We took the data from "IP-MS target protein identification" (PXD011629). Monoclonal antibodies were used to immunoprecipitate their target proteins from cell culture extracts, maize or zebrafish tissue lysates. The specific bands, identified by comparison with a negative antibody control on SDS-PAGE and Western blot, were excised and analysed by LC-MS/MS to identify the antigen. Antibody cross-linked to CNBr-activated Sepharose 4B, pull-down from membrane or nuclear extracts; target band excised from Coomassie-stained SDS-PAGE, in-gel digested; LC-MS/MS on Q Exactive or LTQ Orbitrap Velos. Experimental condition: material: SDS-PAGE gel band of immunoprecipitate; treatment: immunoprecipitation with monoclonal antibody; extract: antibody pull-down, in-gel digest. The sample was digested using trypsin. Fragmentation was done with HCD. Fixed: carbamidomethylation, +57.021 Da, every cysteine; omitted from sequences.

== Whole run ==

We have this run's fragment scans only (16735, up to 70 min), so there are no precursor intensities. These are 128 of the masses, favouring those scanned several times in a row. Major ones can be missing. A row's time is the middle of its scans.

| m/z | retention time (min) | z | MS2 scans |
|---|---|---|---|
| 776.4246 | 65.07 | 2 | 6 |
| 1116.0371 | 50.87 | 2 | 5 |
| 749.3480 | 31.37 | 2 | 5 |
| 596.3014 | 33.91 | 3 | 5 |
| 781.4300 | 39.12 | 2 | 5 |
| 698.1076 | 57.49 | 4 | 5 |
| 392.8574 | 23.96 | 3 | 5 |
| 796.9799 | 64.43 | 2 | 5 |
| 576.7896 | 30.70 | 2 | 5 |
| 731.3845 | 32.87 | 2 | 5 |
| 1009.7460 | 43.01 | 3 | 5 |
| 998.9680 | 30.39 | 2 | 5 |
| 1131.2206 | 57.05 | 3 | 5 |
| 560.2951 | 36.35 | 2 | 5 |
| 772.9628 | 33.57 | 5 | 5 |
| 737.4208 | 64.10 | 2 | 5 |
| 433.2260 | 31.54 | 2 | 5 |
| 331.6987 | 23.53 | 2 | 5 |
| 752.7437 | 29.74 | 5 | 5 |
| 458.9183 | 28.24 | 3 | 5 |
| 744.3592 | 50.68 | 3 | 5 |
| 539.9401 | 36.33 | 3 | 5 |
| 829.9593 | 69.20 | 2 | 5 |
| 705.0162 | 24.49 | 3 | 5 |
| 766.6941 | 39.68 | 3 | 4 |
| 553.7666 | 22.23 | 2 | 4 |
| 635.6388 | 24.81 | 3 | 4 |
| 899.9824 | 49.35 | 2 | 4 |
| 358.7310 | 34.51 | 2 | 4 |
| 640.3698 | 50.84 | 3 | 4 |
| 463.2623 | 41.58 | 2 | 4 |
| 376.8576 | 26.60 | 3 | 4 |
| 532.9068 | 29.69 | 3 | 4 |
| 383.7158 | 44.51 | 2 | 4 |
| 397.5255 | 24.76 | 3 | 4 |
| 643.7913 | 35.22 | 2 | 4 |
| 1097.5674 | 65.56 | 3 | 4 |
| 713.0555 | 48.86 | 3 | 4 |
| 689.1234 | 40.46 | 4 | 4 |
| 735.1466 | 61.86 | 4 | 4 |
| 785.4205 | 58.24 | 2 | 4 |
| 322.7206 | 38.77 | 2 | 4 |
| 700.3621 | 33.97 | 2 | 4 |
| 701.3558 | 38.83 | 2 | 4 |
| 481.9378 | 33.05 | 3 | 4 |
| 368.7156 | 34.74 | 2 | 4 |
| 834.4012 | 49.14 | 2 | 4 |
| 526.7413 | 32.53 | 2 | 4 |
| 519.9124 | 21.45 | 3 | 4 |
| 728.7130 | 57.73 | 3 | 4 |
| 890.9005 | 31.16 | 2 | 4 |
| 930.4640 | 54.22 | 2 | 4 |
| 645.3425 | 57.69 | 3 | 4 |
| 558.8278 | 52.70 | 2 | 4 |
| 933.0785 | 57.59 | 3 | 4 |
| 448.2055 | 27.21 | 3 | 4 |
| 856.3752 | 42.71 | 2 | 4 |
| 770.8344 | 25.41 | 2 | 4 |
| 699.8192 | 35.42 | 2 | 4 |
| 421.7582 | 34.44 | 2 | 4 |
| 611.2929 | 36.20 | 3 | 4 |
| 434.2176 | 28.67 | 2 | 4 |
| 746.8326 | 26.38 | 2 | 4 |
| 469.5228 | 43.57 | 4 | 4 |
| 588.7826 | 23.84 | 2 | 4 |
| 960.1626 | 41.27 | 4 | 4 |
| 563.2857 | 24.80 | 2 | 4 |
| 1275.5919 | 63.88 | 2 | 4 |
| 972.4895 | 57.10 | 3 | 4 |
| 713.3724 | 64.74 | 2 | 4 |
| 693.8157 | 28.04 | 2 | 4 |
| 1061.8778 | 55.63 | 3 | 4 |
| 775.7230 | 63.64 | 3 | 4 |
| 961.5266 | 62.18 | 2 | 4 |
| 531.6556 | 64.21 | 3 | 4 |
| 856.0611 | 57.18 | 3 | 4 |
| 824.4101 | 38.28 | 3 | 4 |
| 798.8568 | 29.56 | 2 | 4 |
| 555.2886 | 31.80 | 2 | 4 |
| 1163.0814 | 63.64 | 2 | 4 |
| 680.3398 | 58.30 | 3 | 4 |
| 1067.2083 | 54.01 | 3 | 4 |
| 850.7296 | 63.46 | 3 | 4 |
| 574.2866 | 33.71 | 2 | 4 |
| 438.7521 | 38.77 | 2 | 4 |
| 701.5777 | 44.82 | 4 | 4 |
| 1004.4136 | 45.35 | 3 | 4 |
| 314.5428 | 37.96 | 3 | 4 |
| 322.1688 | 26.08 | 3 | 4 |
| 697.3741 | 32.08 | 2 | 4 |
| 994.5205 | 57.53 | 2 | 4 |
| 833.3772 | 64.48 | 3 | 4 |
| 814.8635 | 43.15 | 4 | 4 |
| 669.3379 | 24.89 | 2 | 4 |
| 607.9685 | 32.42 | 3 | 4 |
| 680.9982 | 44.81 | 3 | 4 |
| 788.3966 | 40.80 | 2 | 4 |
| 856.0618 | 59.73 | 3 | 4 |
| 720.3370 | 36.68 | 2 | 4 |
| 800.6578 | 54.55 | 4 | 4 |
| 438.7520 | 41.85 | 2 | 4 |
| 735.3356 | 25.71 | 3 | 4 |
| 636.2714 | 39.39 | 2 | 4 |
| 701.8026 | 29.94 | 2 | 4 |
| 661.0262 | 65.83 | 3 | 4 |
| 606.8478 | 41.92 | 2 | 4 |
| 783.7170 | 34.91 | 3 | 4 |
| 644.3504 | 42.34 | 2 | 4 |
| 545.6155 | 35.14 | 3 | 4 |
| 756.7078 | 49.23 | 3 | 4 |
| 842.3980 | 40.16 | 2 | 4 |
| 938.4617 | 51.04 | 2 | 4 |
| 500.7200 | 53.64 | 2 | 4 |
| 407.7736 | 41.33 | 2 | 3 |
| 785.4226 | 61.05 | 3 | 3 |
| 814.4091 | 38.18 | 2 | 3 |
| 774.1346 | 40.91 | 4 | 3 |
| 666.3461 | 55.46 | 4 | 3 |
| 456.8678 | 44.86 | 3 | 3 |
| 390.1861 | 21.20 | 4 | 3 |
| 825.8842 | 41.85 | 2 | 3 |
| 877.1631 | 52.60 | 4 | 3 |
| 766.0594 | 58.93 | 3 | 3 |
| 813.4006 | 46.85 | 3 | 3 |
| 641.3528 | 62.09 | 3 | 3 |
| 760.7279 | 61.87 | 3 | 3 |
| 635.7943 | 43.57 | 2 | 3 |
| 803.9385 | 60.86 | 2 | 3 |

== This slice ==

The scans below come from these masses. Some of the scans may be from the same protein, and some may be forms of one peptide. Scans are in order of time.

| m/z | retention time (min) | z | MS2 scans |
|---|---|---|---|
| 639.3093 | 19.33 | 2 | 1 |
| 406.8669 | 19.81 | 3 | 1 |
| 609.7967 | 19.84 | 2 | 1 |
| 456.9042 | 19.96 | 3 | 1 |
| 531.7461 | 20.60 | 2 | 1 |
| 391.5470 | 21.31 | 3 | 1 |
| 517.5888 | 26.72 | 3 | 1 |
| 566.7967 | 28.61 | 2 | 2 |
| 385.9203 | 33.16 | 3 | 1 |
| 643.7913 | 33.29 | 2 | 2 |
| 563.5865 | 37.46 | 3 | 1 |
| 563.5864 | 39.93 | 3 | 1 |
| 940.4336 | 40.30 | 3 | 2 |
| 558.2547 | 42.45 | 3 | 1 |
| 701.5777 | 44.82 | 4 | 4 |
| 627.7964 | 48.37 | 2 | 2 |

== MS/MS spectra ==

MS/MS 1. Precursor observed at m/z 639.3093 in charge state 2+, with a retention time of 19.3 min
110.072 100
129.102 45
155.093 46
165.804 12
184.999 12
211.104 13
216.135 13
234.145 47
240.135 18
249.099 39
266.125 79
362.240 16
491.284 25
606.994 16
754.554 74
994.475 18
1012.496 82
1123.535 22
Interpretation: HQGTFTDEKSK
Est. probability: 90%
Labelled peaks: 110.072 -> H immonium | 1012.496 -> y9 | 266.125 -> b2 | 234.145 -> y2 | 129.102 -> y1-H2O | 249.099 -> b2-NH3 | 491.284 -> y4 | 1123.535 -> y10-NH3 | 362.240 -> y3 | 216.135 -> y2-H2O

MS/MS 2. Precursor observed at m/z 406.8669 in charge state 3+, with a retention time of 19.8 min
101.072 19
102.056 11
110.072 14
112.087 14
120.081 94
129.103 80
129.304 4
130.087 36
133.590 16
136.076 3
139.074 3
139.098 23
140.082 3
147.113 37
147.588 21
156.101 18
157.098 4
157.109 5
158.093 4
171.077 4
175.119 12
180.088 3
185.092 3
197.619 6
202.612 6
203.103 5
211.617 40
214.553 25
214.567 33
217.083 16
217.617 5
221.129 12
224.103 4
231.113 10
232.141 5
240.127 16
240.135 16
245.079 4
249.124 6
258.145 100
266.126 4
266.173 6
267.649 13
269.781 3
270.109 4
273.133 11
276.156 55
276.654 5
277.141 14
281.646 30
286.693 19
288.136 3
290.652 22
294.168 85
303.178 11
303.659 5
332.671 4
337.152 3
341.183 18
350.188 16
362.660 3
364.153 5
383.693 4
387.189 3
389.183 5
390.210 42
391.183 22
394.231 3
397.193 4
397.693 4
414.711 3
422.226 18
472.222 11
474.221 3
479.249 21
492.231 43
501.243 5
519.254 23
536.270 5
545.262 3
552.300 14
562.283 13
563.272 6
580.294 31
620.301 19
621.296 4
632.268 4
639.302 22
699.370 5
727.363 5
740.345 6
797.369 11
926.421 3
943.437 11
Interpretation: RHQGTFTDEK
Est. probability: 99%
Labelled peaks: 258.145 -> y2-H2O | 120.081 -> F immonium | 294.168 -> b2 | 129.103 -> y1-H2O | 276.156 -> y2 | 492.231 -> y4 | 211.617 -> b3^2 | 147.113 -> y1 | 130.087 -> y1-NH3 | 580.294 -> b5 | 281.646 -> b5-H2O^2 | 639.302 -> y5 | 391.183 -> y3 | 290.652 -> b5^2 | 147.588 -> b2^2 | 479.249 -> b4 | 101.072 -> Q immonium | 422.226 -> b3 | 240.127 -> b4^2 | 217.083 -> internal-TD | 110.072 -> H immonium | 277.141 -> b2-NH3 | 112.087 -> R-NH3 immonium | 552.300 -> a5 | 562.283 -> b5-H2O | 221.129 -> internal-TF-CO | 943.437 -> b8 | 472.222 -> b8^2 | 797.369 -> y7 | 102.056 -> E immonium | 231.113 -> internal-TF-H2O | 740.345 -> y6 | 563.272 -> b5-NH3 | 249.124 -> internal-TF | 266.173 -> a2 | 202.612 -> b3-H2O^2 | 699.370 -> a6 | 203.103 -> b3-NH3^2 | 364.153 -> internal-FTD | 727.363 -> b6 | 621.296 -> y5-H2O | 266.126 -> internal-HQ | 245.079 -> internal-DE | 414.711 -> b7^2 | 139.074 -> b2-NH3^2 | 926.421 -> b8-NH3 | 394.231 -> a3 | 474.221 -> y4-H2O
Looks chimeric with: KKETITESAGR/3 at m/z 407.23, with 175.119 -> y1 | 232.141 -> y2 | 303.178 -> y3 | 390.210 -> y4 | 519.254 -> y5 | 620.301 -> y6

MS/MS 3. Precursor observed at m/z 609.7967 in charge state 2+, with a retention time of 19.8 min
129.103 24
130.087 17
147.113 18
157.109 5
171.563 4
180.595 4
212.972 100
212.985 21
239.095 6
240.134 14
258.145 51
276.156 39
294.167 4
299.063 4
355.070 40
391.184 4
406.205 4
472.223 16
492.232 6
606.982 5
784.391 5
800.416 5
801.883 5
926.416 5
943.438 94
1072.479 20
Same neutral mass as scan 2, in a different charge state and at about the same time. The peaks in common include that scan's b2, b8, b8^2, y1, y2, y3 and y4.
Interpretation: RHQGTFTDEK
Est. probability: 99%
Labelled peaks: 943.438 -> b8 | 258.145 -> y2-H2O | 276.156 -> y2 | 129.103 -> y1-H2O | 1072.479 -> b9 | 147.113 -> y1 | 130.087 -> y1-NH3 | 472.223 -> b8^2 | 492.232 -> y4 | 926.416 -> b8-NH3 | 294.167 -> b2 | 391.184 -> y3

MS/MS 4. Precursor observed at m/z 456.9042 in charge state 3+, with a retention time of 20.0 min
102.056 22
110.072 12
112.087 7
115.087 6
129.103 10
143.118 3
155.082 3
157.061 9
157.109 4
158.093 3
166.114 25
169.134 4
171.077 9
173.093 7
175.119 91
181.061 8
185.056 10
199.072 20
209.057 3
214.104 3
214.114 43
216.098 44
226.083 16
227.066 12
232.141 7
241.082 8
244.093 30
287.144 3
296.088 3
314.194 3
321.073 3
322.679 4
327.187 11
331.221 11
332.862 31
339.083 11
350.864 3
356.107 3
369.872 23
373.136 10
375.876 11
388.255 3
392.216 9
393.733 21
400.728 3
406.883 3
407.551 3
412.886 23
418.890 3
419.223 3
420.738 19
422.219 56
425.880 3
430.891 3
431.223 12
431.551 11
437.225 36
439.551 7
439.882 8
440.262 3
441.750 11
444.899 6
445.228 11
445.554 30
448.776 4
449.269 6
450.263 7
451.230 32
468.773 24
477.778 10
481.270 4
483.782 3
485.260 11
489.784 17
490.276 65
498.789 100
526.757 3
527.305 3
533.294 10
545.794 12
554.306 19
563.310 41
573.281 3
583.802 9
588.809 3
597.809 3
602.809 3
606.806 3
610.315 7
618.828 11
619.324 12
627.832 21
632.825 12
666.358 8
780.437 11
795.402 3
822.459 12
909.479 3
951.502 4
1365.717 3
Interpretation: NEEPVRSPERR
Est. probability: 99%
Labelled peaks: 498.789 -> y8^2 | 175.119 -> y1 | 490.276 -> y8-NH3^2 | 216.098 -> a2 | 563.310 -> y9^2 | 451.230 -> precursor-NH3^3 | 332.862 -> y8^3 | 244.093 -> b2 | 166.114 -> y2^2 | 102.056 -> E immonium | 627.832 -> y10^2 | 554.306 -> y9-H2O^2 | 489.784 -> y8-H2O^2 | 226.083 -> b2-H2O | 619.324 -> y10-NH3^2 | 227.066 -> b2-NH3 | 441.750 -> y7-NH3^2 | 375.876 -> y9^3 | 331.221 -> y2 | 618.828 -> y10-H2O^2 | 373.136 -> b3 | 392.216 -> y6-NH3^2 | 666.358 -> internal-PVRSPE | 112.087 -> R-NH3 immonium | 450.263 -> y7^2 | 157.109 -> y1-H2O | 322.679 -> y5^2 | 419.223 -> y10^3 iso1 | 418.890 -> y10^3 | 400.728 -> y6^2 | 314.194 -> y2-NH3 | 158.093 -> y1-NH3 | 440.262 -> internal-PVRS | 356.107 -> b3-NH3

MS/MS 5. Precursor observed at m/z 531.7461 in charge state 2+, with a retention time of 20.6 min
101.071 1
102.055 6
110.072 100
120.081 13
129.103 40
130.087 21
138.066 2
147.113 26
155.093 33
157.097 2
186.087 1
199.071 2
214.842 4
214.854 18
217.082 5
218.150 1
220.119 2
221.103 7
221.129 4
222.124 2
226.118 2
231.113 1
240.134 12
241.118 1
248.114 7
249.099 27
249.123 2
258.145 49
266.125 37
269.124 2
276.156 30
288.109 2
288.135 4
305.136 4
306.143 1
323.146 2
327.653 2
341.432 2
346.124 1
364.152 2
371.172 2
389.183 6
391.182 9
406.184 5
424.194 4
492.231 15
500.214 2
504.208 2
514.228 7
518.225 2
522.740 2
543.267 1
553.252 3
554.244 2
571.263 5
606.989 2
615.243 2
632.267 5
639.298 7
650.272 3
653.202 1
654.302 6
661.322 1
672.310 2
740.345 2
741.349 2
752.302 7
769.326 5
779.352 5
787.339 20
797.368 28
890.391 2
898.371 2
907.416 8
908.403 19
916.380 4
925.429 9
Compared with scan 3, this peptide measures about 156.10 Da lighter. Recurring here: scan 3's y1, y2, y3 and y4. Moved by the same mass: scan 3's b8 to 787.339 (b7 here), b9 to 916.380 (b8 here).
Interpretation: HQGTFTDEK
Est. probability: 99%
Labelled peaks: 110.072 -> H immonium | 258.145 -> y2-H2O | 129.103 -> y1-H2O | 266.125 -> b2 | 276.156 -> y2 | 797.368 -> y7 | 249.099 -> b2-NH3 | 147.113 -> y1 | 130.087 -> y1-NH3 | 787.339 -> b7 | 908.403 -> y8-NH3 | 492.231 -> y4 | 120.081 -> F immonium | 391.182 -> y3 | 925.429 -> y8 | 907.416 -> y8-H2O | 639.298 -> y5 | 248.114 -> b2-H2O | 102.055 -> E immonium | 654.302 -> b6-H2O | 217.082 -> internal-TD | 769.326 -> b7-H2O | 406.184 -> b4-H2O | 571.263 -> b5 | 779.352 -> y7-H2O | 288.135 -> internal-GTF-H2O | 916.380 -> b8 | 305.136 -> b3-H2O | 424.194 -> b4 | 221.129 -> internal-TF-CO | 553.252 -> b5-H2O | 323.146 -> b3 | 898.371 -> b8-H2O | 672.310 -> b6 | 249.123 -> internal-TF | 327.653 -> b6-H2O^2 | 364.152 -> internal-FTD | 199.071 -> internal-TD-H2O | 522.740 -> precursor-H2O^2 | 740.345 -> y6 | 306.143 -> internal-GTF | 346.124 -> internal-TDE | 101.071 -> Q immonium | 543.267 -> a5 | 231.113 -> internal-TF-H2O | 186.087 -> internal-QG

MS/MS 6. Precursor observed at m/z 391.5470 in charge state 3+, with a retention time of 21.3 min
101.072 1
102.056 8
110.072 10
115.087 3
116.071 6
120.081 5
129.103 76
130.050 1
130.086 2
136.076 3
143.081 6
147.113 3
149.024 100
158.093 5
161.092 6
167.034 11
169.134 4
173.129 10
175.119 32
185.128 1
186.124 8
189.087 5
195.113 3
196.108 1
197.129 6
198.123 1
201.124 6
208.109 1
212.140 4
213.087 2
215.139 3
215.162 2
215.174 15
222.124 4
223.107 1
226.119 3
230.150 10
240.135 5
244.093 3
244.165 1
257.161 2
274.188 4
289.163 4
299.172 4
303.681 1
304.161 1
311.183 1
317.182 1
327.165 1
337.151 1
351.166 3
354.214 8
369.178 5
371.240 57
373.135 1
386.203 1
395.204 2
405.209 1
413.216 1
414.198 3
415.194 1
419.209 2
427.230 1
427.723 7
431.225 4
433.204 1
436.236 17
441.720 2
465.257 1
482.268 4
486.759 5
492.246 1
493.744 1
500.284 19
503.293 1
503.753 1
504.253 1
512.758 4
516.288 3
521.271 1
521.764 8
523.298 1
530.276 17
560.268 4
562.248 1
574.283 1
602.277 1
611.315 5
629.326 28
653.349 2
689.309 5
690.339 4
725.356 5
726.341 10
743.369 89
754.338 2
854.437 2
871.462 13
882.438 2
Interpretation: ISTKNEEPVR
Est. probability: 99%
Labelled peaks: 743.369 -> y6 | 371.240 -> y3 | 175.119 -> y1 | 629.326 -> y5 | 500.284 -> y4 | 436.236 -> y7^2 | 530.276 -> y9^2 | 871.462 -> y7 | 726.341 -> y6-NH3 | 173.129 -> a2 | 230.150 -> internal-TK | 354.214 -> y3-NH3 | 186.124 -> y3^2 | 102.056 -> E immonium | 521.764 -> y9-NH3^2 | 427.723 -> y7-NH3^2 | 161.092 -> internal-ST-CO | 197.129 -> internal-PV | 201.124 -> b2 | 189.087 -> internal-ST | 158.093 -> y1-NH3 | 486.759 -> y8^2 | 725.356 -> y6-H2O | 611.315 -> y5-H2O | 274.188 -> y2 | 482.268 -> y4-H2O | 212.140 -> internal-TK-H2O | 431.225 -> internal-STKN | 169.134 -> internal-PV-CO | 299.172 -> internal-STK-H2O | 244.093 -> internal-NE | 854.437 -> y7-NH3 | 257.161 -> y2-NH3 | 373.135 -> internal-NEE | 521.271 -> y9-H2O^2 | 427.230 -> y7-H2O^2 | 317.182 -> internal-STK

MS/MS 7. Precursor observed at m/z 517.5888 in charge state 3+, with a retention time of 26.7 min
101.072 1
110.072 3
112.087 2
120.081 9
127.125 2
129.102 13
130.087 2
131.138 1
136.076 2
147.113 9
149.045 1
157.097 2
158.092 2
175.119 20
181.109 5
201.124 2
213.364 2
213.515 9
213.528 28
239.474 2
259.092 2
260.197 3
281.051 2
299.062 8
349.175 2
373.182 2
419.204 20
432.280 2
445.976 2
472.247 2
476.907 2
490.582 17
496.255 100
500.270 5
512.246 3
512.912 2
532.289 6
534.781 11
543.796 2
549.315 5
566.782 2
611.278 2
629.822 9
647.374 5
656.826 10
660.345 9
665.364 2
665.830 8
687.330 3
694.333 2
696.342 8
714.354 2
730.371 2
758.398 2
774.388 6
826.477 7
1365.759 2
Interpretation: RFDLQNPSRM[Oxidation]DR
Est. probability: 90%
Labelled peaks: 496.255 -> precursor-CH4SO^3 | 175.119 -> y1 | 419.204 -> b3 | 534.781 -> y9-CH4SO^2 | 120.081 -> F immonium | 660.345 -> b5 | 532.289 -> b4 | 774.388 -> b6 | 566.782 -> y9^2 | 158.092 -> y1-NH3 | 112.087 -> R-NH3 immonium | 373.182 -> y3-CH4SO | 101.072 -> Q immonium

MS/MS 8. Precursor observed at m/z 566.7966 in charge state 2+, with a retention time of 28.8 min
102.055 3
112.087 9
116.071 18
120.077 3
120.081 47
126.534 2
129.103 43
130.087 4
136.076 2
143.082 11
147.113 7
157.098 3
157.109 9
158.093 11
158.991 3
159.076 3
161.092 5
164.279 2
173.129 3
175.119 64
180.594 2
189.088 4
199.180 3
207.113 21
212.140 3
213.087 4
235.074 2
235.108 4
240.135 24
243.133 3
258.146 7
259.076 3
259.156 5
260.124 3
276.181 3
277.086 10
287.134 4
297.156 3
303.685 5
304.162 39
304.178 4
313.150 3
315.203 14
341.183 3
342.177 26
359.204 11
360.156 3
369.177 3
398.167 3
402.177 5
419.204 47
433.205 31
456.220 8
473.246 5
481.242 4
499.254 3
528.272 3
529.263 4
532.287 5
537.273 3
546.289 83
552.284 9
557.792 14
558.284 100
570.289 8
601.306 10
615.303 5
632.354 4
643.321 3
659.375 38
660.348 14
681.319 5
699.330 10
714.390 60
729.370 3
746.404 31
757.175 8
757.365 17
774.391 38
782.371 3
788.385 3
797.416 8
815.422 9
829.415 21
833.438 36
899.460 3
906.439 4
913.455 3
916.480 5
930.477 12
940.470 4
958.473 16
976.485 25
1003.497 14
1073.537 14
Relative to scan 7, the neutral mass is about 418.17 Da lighter. The peaks in common include scan 7's b3, b4, b5, b6 and y1.
Interpretation: RFDLQNPSR
Est. probability: 99%
Labelled peaks: 558.284 -> precursor-NH3^2 | 175.119 -> y1 | 714.390 -> y6 | 120.081 -> F immonium | 419.204 -> b3 | 774.391 -> b6 | 342.177 -> y3-NH3 | 976.485 -> y8 | 829.415 -> y7 | 757.365 -> b6-NH3 | 958.473 -> b8 | 557.792 -> precursor-H2O^2 | 660.348 -> b5 | 930.477 -> a8 | 158.093 -> y1-NH3 | 359.204 -> y3 | 601.306 -> y5 | 112.087 -> R-NH3 immonium | 157.109 -> y1-H2O | 456.220 -> y4-NH3 | 402.177 -> b3-NH3 | 473.246 -> y4 | 532.287 -> b4 | 940.470 -> b8-H2O | 632.354 -> a5 | 304.178 -> b2 | 643.321 -> b5-NH3 | 276.181 -> a2

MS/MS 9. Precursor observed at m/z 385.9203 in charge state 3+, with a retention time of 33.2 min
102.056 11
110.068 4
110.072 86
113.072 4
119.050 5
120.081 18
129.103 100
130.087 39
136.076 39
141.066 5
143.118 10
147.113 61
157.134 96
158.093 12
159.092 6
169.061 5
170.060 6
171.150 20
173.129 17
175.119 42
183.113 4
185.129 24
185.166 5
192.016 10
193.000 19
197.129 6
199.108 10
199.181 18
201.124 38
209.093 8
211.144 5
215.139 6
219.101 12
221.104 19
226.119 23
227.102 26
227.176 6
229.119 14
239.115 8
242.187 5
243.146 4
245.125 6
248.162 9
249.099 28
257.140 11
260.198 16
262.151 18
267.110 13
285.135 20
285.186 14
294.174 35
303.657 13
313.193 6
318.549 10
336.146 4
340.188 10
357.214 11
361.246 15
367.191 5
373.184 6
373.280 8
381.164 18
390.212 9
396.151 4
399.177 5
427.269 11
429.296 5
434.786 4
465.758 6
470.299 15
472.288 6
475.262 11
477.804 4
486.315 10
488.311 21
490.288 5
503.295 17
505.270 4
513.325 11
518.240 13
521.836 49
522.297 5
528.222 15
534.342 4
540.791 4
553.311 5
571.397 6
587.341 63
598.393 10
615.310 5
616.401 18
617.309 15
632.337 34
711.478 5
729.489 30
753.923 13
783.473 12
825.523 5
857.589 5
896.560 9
Interpretation: LANKLKDIIK
Est. probability: 99%
Labelled peaks: 129.103 -> y1-H2O | 157.134 -> a2 | 147.113 -> y1 | 521.836 -> y9^2 | 130.087 -> y1-NH3 | 729.489 -> y6 | 185.129 -> b2 | 488.311 -> y4 | 616.401 -> y5 | 260.198 -> y2 | 470.299 -> y4-H2O | 783.473 -> b7 | 513.325 -> y9-NH3^2 | 427.269 -> b4 | 357.214 -> internal-LKD | 598.393 -> y5-H2O | 486.315 -> y8^2 | 896.560 -> b8 | 373.280 -> y3 | 857.589 -> y7 | 242.187 -> y2-H2O | 711.478 -> y6-H2O | 429.296 -> y7^2 | 477.804 -> y8-NH3^2

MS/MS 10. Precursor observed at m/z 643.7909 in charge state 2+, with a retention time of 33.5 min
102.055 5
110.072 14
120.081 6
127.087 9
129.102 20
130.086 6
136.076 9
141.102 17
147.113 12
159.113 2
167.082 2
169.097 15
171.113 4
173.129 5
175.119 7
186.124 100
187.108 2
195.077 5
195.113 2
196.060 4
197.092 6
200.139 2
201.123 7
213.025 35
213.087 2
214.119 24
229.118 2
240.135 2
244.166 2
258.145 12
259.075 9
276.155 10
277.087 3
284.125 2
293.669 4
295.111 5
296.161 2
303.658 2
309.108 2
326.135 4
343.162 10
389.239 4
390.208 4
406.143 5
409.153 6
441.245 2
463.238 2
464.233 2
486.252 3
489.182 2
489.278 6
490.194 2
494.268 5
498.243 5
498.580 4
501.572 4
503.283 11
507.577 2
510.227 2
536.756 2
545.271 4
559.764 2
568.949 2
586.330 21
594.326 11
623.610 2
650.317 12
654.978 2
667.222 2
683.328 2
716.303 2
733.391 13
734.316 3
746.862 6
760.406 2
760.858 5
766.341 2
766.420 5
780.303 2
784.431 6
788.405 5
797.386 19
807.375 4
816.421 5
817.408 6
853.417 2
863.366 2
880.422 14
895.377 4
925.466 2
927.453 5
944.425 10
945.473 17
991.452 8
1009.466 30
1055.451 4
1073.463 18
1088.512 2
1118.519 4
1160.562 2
Interpretation: NVEM[Oxidation]FM[Oxidation]NIEK
Est. probability: 99%
Labelled peaks: 186.124 -> a2 | 1009.466 -> y8-CH4SO | 214.119 -> b2 | 129.102 -> y1-H2O | 797.386 -> y6 | 1073.463 -> y8 | 880.422 -> y7-CH4SO | 733.391 -> y6-CH4SO | 650.317 -> y5 | 258.145 -> y2-H2O | 147.113 -> y1 | 503.283 -> y4 | 343.162 -> b3 | 276.155 -> y2 | 944.425 -> y7 | 130.086 -> y1-NH3 | 197.092 -> b2-NH3 | 120.081 -> F immonium | 409.153 -> internal-FM[Oxidation]N | 102.055 -> E immonium | 1055.451 -> y8-H2O | 389.239 -> y3 | 326.135 -> b3-NH3 | 486.252 -> y4-NH3 | 490.194 -> b4

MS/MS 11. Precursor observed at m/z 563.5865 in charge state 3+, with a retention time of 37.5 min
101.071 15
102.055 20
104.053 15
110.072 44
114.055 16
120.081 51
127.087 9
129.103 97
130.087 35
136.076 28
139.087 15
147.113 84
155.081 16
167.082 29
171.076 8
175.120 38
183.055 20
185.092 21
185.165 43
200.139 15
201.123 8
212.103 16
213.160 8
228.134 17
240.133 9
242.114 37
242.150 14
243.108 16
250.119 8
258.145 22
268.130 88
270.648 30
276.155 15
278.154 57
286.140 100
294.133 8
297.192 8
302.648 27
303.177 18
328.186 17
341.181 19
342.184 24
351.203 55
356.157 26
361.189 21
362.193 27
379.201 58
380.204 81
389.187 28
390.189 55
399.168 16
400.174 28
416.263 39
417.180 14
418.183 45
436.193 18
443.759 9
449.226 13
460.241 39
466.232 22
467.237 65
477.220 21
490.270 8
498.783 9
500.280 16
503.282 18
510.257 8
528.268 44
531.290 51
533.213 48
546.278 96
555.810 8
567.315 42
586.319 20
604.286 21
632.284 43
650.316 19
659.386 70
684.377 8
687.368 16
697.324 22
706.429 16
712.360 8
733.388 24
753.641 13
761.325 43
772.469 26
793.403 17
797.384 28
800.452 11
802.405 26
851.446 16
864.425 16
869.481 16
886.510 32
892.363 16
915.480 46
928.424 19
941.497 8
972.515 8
Against scan 10, this peptide measures about 402.17 Da heavier. Recurring here: scan 10's y1, y2, y4, y5 and y6. Shifted by that mass: that scan's b4 to 892.363 (b7 here).
Interpretation: M[Oxidation]DRNVEMFM[Oxidation]NIEK
Est. probability: 99%
Labelled peaks: 129.103 -> y1-H2O | 147.113 -> y1 | 390.189 -> y6-H2O^2 | 120.081 -> F immonium | 533.213 -> b4 | 632.284 -> b5 | 761.325 -> b6 | 130.087 -> y1-NH3 | 797.384 -> y6 | 733.388 -> y6-CH4SO | 697.324 -> b6-CH4SO | 258.145 -> y2-H2O | 604.286 -> a5 | 102.055 -> E immonium | 586.319 -> y5-CH4SO | 928.424 -> y7 | 650.316 -> y5 | 503.282 -> y4 | 864.425 -> y7-CH4SO | 892.363 -> b7 | 104.053 -> M immonium | 276.155 -> y2

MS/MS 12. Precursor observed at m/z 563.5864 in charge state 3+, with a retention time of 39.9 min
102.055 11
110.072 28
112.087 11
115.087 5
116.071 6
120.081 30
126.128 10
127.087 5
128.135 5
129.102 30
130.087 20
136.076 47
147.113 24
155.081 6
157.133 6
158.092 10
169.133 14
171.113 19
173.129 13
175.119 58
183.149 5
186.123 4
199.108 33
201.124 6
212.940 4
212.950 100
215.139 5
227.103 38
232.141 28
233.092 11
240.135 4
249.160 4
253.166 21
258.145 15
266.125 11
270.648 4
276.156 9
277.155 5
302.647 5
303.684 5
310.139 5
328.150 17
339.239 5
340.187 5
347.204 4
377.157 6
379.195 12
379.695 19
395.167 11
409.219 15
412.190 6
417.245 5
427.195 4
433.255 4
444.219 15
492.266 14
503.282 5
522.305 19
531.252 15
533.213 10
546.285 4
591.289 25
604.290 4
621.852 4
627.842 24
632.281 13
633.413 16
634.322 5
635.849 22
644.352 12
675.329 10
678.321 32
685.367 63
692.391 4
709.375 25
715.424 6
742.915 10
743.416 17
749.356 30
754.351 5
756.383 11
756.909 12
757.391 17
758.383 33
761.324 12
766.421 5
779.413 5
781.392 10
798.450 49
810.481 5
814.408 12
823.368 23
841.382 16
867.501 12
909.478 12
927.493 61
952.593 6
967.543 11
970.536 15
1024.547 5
Same precursor as scan 11, but 2 min later. A modification may sit on another residue here, which would move the fragments between the two sites. Recurring here: that scan's b4, b5, b6, y1, y2 and y4.
Interpretation: M[Oxidation]DRNVEM[Oxidation]FMNIEK
Est. probability: 90%
Labelled peaks: 120.081 -> F immonium | 129.102 -> y1-H2O | 147.113 -> y1 | 130.087 -> y1-NH3 | 258.145 -> y2-H2O | 632.281 -> b5 | 761.324 -> b6 | 102.055 -> E immonium | 112.087 -> R-NH3 immonium | 533.213 -> b4 | 781.392 -> y6 | 276.156 -> y2 | 634.322 -> y5 | 503.282 -> y4 | 604.290 -> a5

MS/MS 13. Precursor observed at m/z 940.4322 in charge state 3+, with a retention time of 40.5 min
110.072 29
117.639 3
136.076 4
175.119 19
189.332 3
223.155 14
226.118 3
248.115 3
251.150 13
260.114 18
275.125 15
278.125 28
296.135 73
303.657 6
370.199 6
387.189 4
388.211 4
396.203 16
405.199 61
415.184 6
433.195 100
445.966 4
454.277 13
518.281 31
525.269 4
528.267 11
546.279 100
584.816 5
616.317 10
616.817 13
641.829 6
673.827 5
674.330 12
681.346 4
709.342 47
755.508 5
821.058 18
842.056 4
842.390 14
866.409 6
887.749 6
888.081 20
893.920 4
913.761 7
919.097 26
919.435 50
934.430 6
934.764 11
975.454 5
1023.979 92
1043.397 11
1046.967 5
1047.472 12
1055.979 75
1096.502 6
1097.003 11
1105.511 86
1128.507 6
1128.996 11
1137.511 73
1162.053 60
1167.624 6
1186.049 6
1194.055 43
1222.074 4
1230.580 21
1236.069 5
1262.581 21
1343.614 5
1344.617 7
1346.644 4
Interpretation: ASHHIYPYSSSQDDEEWLRPVM[Oxidation]R
Est. probability: 90%
Labelled peaks: 433.195 -> b4 | 546.279 -> b5 | 1023.979 -> y17-CH4SO^2 | 1105.511 -> y18-CH4SO^2 | 1055.979 -> y17^2 | 1137.511 -> y18^2 | 296.135 -> b3 | 405.199 -> a4 | 1162.053 -> y19-CH4SO^2 | 919.435 -> precursor-CH4SO^3 iso1 | 709.342 -> b6 | 1194.055 -> y19^2 | 518.281 -> a5 | 110.072 -> H immonium | 278.125 -> b3-H2O | 919.097 -> precursor-CH4SO^3 | 1262.581 -> y20^2 | 1230.580 -> y20-CH4SO^2 | 175.119 -> y1 | 275.125 -> internal-HH | 223.155 -> internal-HI-CO | 251.150 -> internal-HI | 454.277 -> y4-CH4SO | 616.817 -> y9^2 iso1 | 1047.472 -> y17-NH3^2 | 934.764 -> precursor-NH3^3 | 528.267 -> b5-H2O | 1128.996 -> y18-NH3^2 | 616.317 -> y9^2 | 415.184 -> b4-H2O | 887.749 -> y21^3 | 1128.507 -> y18-H2O^2 | 1167.624 -> y9-CH4SO | 934.430 -> precursor-H2O^3 | 641.829 -> y10-CH4SO^2 | 673.827 -> y10^2 | 1046.967 -> y17-H2O^2 | 388.211 -> internal-HHI | 681.346 -> a6 | 1346.644 -> y10 | 136.076 -> Y immonium | 842.056 -> y20^3

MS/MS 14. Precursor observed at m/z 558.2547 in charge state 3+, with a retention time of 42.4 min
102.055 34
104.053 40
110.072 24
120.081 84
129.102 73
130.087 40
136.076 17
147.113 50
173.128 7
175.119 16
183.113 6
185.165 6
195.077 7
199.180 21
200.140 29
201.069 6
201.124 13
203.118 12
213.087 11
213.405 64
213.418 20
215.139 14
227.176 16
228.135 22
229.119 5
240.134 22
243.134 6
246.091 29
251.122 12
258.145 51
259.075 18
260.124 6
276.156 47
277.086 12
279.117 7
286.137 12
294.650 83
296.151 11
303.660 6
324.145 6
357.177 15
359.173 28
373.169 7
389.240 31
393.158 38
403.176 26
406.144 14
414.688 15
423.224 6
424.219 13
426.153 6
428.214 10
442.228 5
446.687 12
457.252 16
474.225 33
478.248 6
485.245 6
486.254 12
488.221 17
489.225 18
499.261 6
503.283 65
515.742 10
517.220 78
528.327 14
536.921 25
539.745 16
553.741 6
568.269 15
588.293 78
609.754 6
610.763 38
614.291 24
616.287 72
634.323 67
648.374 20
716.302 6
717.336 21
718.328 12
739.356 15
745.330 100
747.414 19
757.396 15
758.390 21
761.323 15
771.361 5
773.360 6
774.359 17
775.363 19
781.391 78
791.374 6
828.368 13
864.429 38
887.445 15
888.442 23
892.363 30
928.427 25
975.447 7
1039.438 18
Against scan 12, this peptide measures about 16.00 Da lighter. The peaks in common include that scan's y1, y2, y4, y5 and y6. Shifted by that mass: that scan's b4 to 517.220, b5 to 616.287, b6 to 745.330.
Interpretation: MDRNVEM[Oxidation]FMNIEK
Est. probability: 99%
Labelled peaks: 745.330 -> b6 | 120.081 -> F immonium | 781.391 -> y6 | 517.220 -> b4 | 588.293 -> a5 | 129.102 -> y1-H2O | 616.287 -> b5 | 634.323 -> y5 | 503.283 -> y4 | 258.145 -> y2-H2O | 147.113 -> y1 | 276.156 -> y2 | 130.087 -> y1-NH3 | 104.053 -> M immonium | 864.429 -> y7-CH4SO | 393.158 -> internal-FMN | 102.055 -> E immonium | 389.240 -> y3 | 892.363 -> b7 | 359.173 -> internal-MNI | 403.176 -> b3 | 536.921 -> precursor-CH4SO^3 | 928.427 -> y7 | 717.336 -> a6 | 1039.438 -> b8 | 489.225 -> a4 | 488.221 -> internal-MNIE | 357.177 -> internal-NIE | 739.356 -> y12-CH4SO^2 | 828.368 -> b7-CH4SO | 486.254 -> y4-NH3 | 446.687 -> b7^2 | 373.169 -> b6^2 | 485.245 -> internal-DRNV | 426.153 -> internal-M[Oxidation]FM | 499.261 -> internal-RNVE | 771.361 -> y12^2

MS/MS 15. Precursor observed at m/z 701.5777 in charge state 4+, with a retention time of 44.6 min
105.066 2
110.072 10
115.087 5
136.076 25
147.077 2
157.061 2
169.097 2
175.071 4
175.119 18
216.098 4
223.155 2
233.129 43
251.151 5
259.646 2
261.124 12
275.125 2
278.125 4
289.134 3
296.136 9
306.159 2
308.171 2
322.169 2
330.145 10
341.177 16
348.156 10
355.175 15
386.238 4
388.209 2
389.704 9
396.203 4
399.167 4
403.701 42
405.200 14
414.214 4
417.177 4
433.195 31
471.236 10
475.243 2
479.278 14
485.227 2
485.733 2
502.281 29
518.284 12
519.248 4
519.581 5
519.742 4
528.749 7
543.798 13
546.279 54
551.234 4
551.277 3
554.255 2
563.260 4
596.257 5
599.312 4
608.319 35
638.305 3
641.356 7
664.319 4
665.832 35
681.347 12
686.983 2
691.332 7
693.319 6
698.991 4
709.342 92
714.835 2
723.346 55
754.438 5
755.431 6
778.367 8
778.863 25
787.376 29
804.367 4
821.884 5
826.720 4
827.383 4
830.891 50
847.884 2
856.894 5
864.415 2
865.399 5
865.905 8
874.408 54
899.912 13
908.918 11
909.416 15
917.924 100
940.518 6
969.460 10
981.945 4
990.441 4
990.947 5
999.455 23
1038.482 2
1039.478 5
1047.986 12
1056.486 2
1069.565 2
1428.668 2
Compared with scan 13, this peptide measures about 15.99 Da lighter. The peaks in common include scan 13's b3, b4, b5, b6 and y1. Moved by the same mass, divided by the ion's charge: that scan's y9^2 to 608.319, y10^2 to 665.832, y17^2 to 1047.986.
Interpretation: ASHHIYPYSSSQDDEEWLRPVMR
Est. probability: 99%
Labelled peaks: 917.924 -> y15^2 | 709.342 -> b6 | 723.346 -> y11^2 | 546.279 -> b5 | 874.408 -> y14^2 | 830.891 -> y13^2 | 233.129 -> internal-YP-CO | 403.701 -> b7^2 | 665.832 -> y10^2 | 608.319 -> y9^2 | 433.195 -> b4 | 787.376 -> y12^2 | 502.281 -> y4 | 778.863 -> y12-NH3^2 | 136.076 -> Y immonium | 999.455 -> y16^2 | 175.119 -> y1 | 909.416 -> y15-NH3^2 | 355.175 -> b6^2 | 405.200 -> a4 | 479.278 -> y7^2 | 543.798 -> y8^2 | 681.347 -> a6 | 261.124 -> internal-YP | 1047.986 -> y17^2 | 518.284 -> a5 | 908.918 -> y15-H2O^2 | 348.156 -> internal-PYS | 110.072 -> H immonium | 969.460 -> b8 | 330.145 -> internal-PYS-H2O | 296.136 -> b3 | 778.367 -> y12-H2O^2 | 865.905 -> y14-H2O^2 iso1 | 528.749 -> b9^2 | 691.332 -> b6-H2O | 641.356 -> y5-NH3 | 940.518 -> y7-NH3 | 865.399 -> y14-H2O^2 | 754.438 -> y6-NH3 | 1039.478 -> y17-NH3^2 | 990.947 -> y16-NH3^2 | 251.151 -> internal-HI | 821.884 -> y13-H2O^2 | 175.071 -> internal-SS | 278.125 -> b3-H2O | 216.098 -> internal-SQ | 599.312 -> y9-H2O^2 | 563.260 -> b10-H2O^2 | 519.742 -> b9-H2O^2 | 698.991 -> y17^3 | 414.214 -> internal-HIY | 990.441 -> y16-H2O^2 | 386.238 -> y6^2 | 289.134 -> y2-NH3 | 551.277 -> internal-HHIY | 157.061 -> internal-SS-H2O | 147.077 -> internal-SS-CO | 1038.482 -> b9-H2O | 223.155 -> internal-HI-CO | 714.835 -> y11-NH3^2 | 1069.565 -> y8-NH3 | 388.209 -> internal-HHI | 306.159 -> y2 | 1428.668 -> y11-NH3 | 475.243 -> internal-SHHI | 275.125 -> internal-HH | 1056.486 -> b9

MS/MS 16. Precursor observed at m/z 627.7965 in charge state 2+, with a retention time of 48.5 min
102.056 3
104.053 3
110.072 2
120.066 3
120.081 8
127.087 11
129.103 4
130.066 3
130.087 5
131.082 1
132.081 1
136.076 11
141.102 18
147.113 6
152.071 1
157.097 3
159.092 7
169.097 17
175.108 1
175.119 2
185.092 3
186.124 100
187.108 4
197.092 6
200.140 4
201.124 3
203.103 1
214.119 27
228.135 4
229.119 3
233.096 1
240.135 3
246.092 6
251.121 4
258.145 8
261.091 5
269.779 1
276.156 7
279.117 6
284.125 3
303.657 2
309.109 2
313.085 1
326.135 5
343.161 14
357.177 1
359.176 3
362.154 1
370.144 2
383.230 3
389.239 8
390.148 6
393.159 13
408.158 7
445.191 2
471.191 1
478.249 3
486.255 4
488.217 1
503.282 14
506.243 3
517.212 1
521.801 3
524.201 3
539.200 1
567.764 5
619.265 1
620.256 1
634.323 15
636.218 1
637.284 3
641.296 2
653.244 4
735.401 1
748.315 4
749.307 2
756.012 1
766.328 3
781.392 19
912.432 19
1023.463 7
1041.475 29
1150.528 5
Against scan 10, this peptide measures about 31.99 Da lighter. The peaks in common include that scan's b2, b3, y1, y2, y3 and y4. Moved by the same mass: scan 10's y7 to 912.432, y8 to 1041.475.
Interpretation: NVEMFMNIEK
Est. probability: 99%
Labelled peaks: 186.124 -> a2 | 1041.475 -> y8 | 214.119 -> b2 | 781.392 -> y6 | 912.432 -> y7 | 634.323 -> y5 | 503.282 -> y4 | 343.161 -> b3 | 393.159 -> internal-FMN | 120.081 -> F immonium | 258.145 -> y2-H2O | 389.239 -> y3 | 1023.463 -> y8-H2O | 276.156 -> y2 | 408.158 -> internal-EMF | 246.092 -> internal-MN | 390.148 -> internal-EMF-H2O | 147.113 -> y1 | 279.117 -> internal-MF | 197.092 -> b2-NH3 | 261.091 -> internal-EM | 130.087 -> y1-NH3 | 326.135 -> b3-NH3 | 129.103 -> y1-H2O | 251.121 -> internal-MF-CO | 228.135 -> internal-NI | 486.255 -> y4-NH3 | 200.140 -> internal-NI-CO | 102.056 -> E immonium | 506.243 -> internal-FMNI | 524.201 -> internal-MFMN | 229.119 -> internal-VE | 201.124 -> internal-VE-CO | 104.053 -> M immonium | 359.176 -> internal-MNI | 357.177 -> internal-NIE | 233.096 -> internal-EM-CO | 488.217 -> internal-MNIE | 539.200 -> internal-EMFM

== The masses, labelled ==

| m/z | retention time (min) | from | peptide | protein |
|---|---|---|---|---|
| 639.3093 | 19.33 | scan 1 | HQGTFTDEKSK | SMARCC1 |
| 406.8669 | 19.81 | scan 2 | RHQGTFTDEK | SMARCC1 |
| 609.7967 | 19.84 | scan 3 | RHQGTFTDEK | SMARCC1 |
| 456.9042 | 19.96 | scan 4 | NEEPVRSPERR | SMARCC1 |
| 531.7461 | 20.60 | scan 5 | HQGTFTDEK | SMARCC1 |
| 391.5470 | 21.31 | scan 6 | ISTKNEEPVR | SMARCC1 |
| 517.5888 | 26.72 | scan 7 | RFDLQNPSRM[Oxidation]DR | SMARCC1 |
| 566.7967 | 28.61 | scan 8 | RFDLQNPSR | SMARCC1 |
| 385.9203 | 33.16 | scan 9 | LANKLKDIIK | SMARCC1 |
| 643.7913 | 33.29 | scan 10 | NVEM[Oxidation]FM[Oxidation]NIEK | SMARCC1 |
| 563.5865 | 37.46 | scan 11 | M[Oxidation]DRNVEMFM[Oxidation]NIEK | SMARCC1 |
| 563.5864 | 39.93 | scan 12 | M[Oxidation]DRNVEM[Oxidation]FMNIEK | SMARCC1 |
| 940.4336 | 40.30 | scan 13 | ASHHIYPYSSSQDDEEWLRPVM[Oxidation]R | SMARCC1 |
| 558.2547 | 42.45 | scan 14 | MDRNVEM[Oxidation]FMNIEK | SMARCC1 |
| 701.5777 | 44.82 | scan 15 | ASHHIYPYSSSQDDEEWLRPVMR | SMARCC1 |
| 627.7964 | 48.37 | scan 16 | NVEMFMNIEK | SMARCC1 |

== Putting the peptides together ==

- Scans 1, 2, 3, 4, 5, 6, 7, 8, 9, 10, 11, 12, 13, 14, 15 and 16: 11 peptides of SWI/SNF complex subunit SMARCC1 (SMARCC1, Q92922, Homo sapiens). These scans cover residues 136-157, 180-224 and 300-314 of its 1105 residues.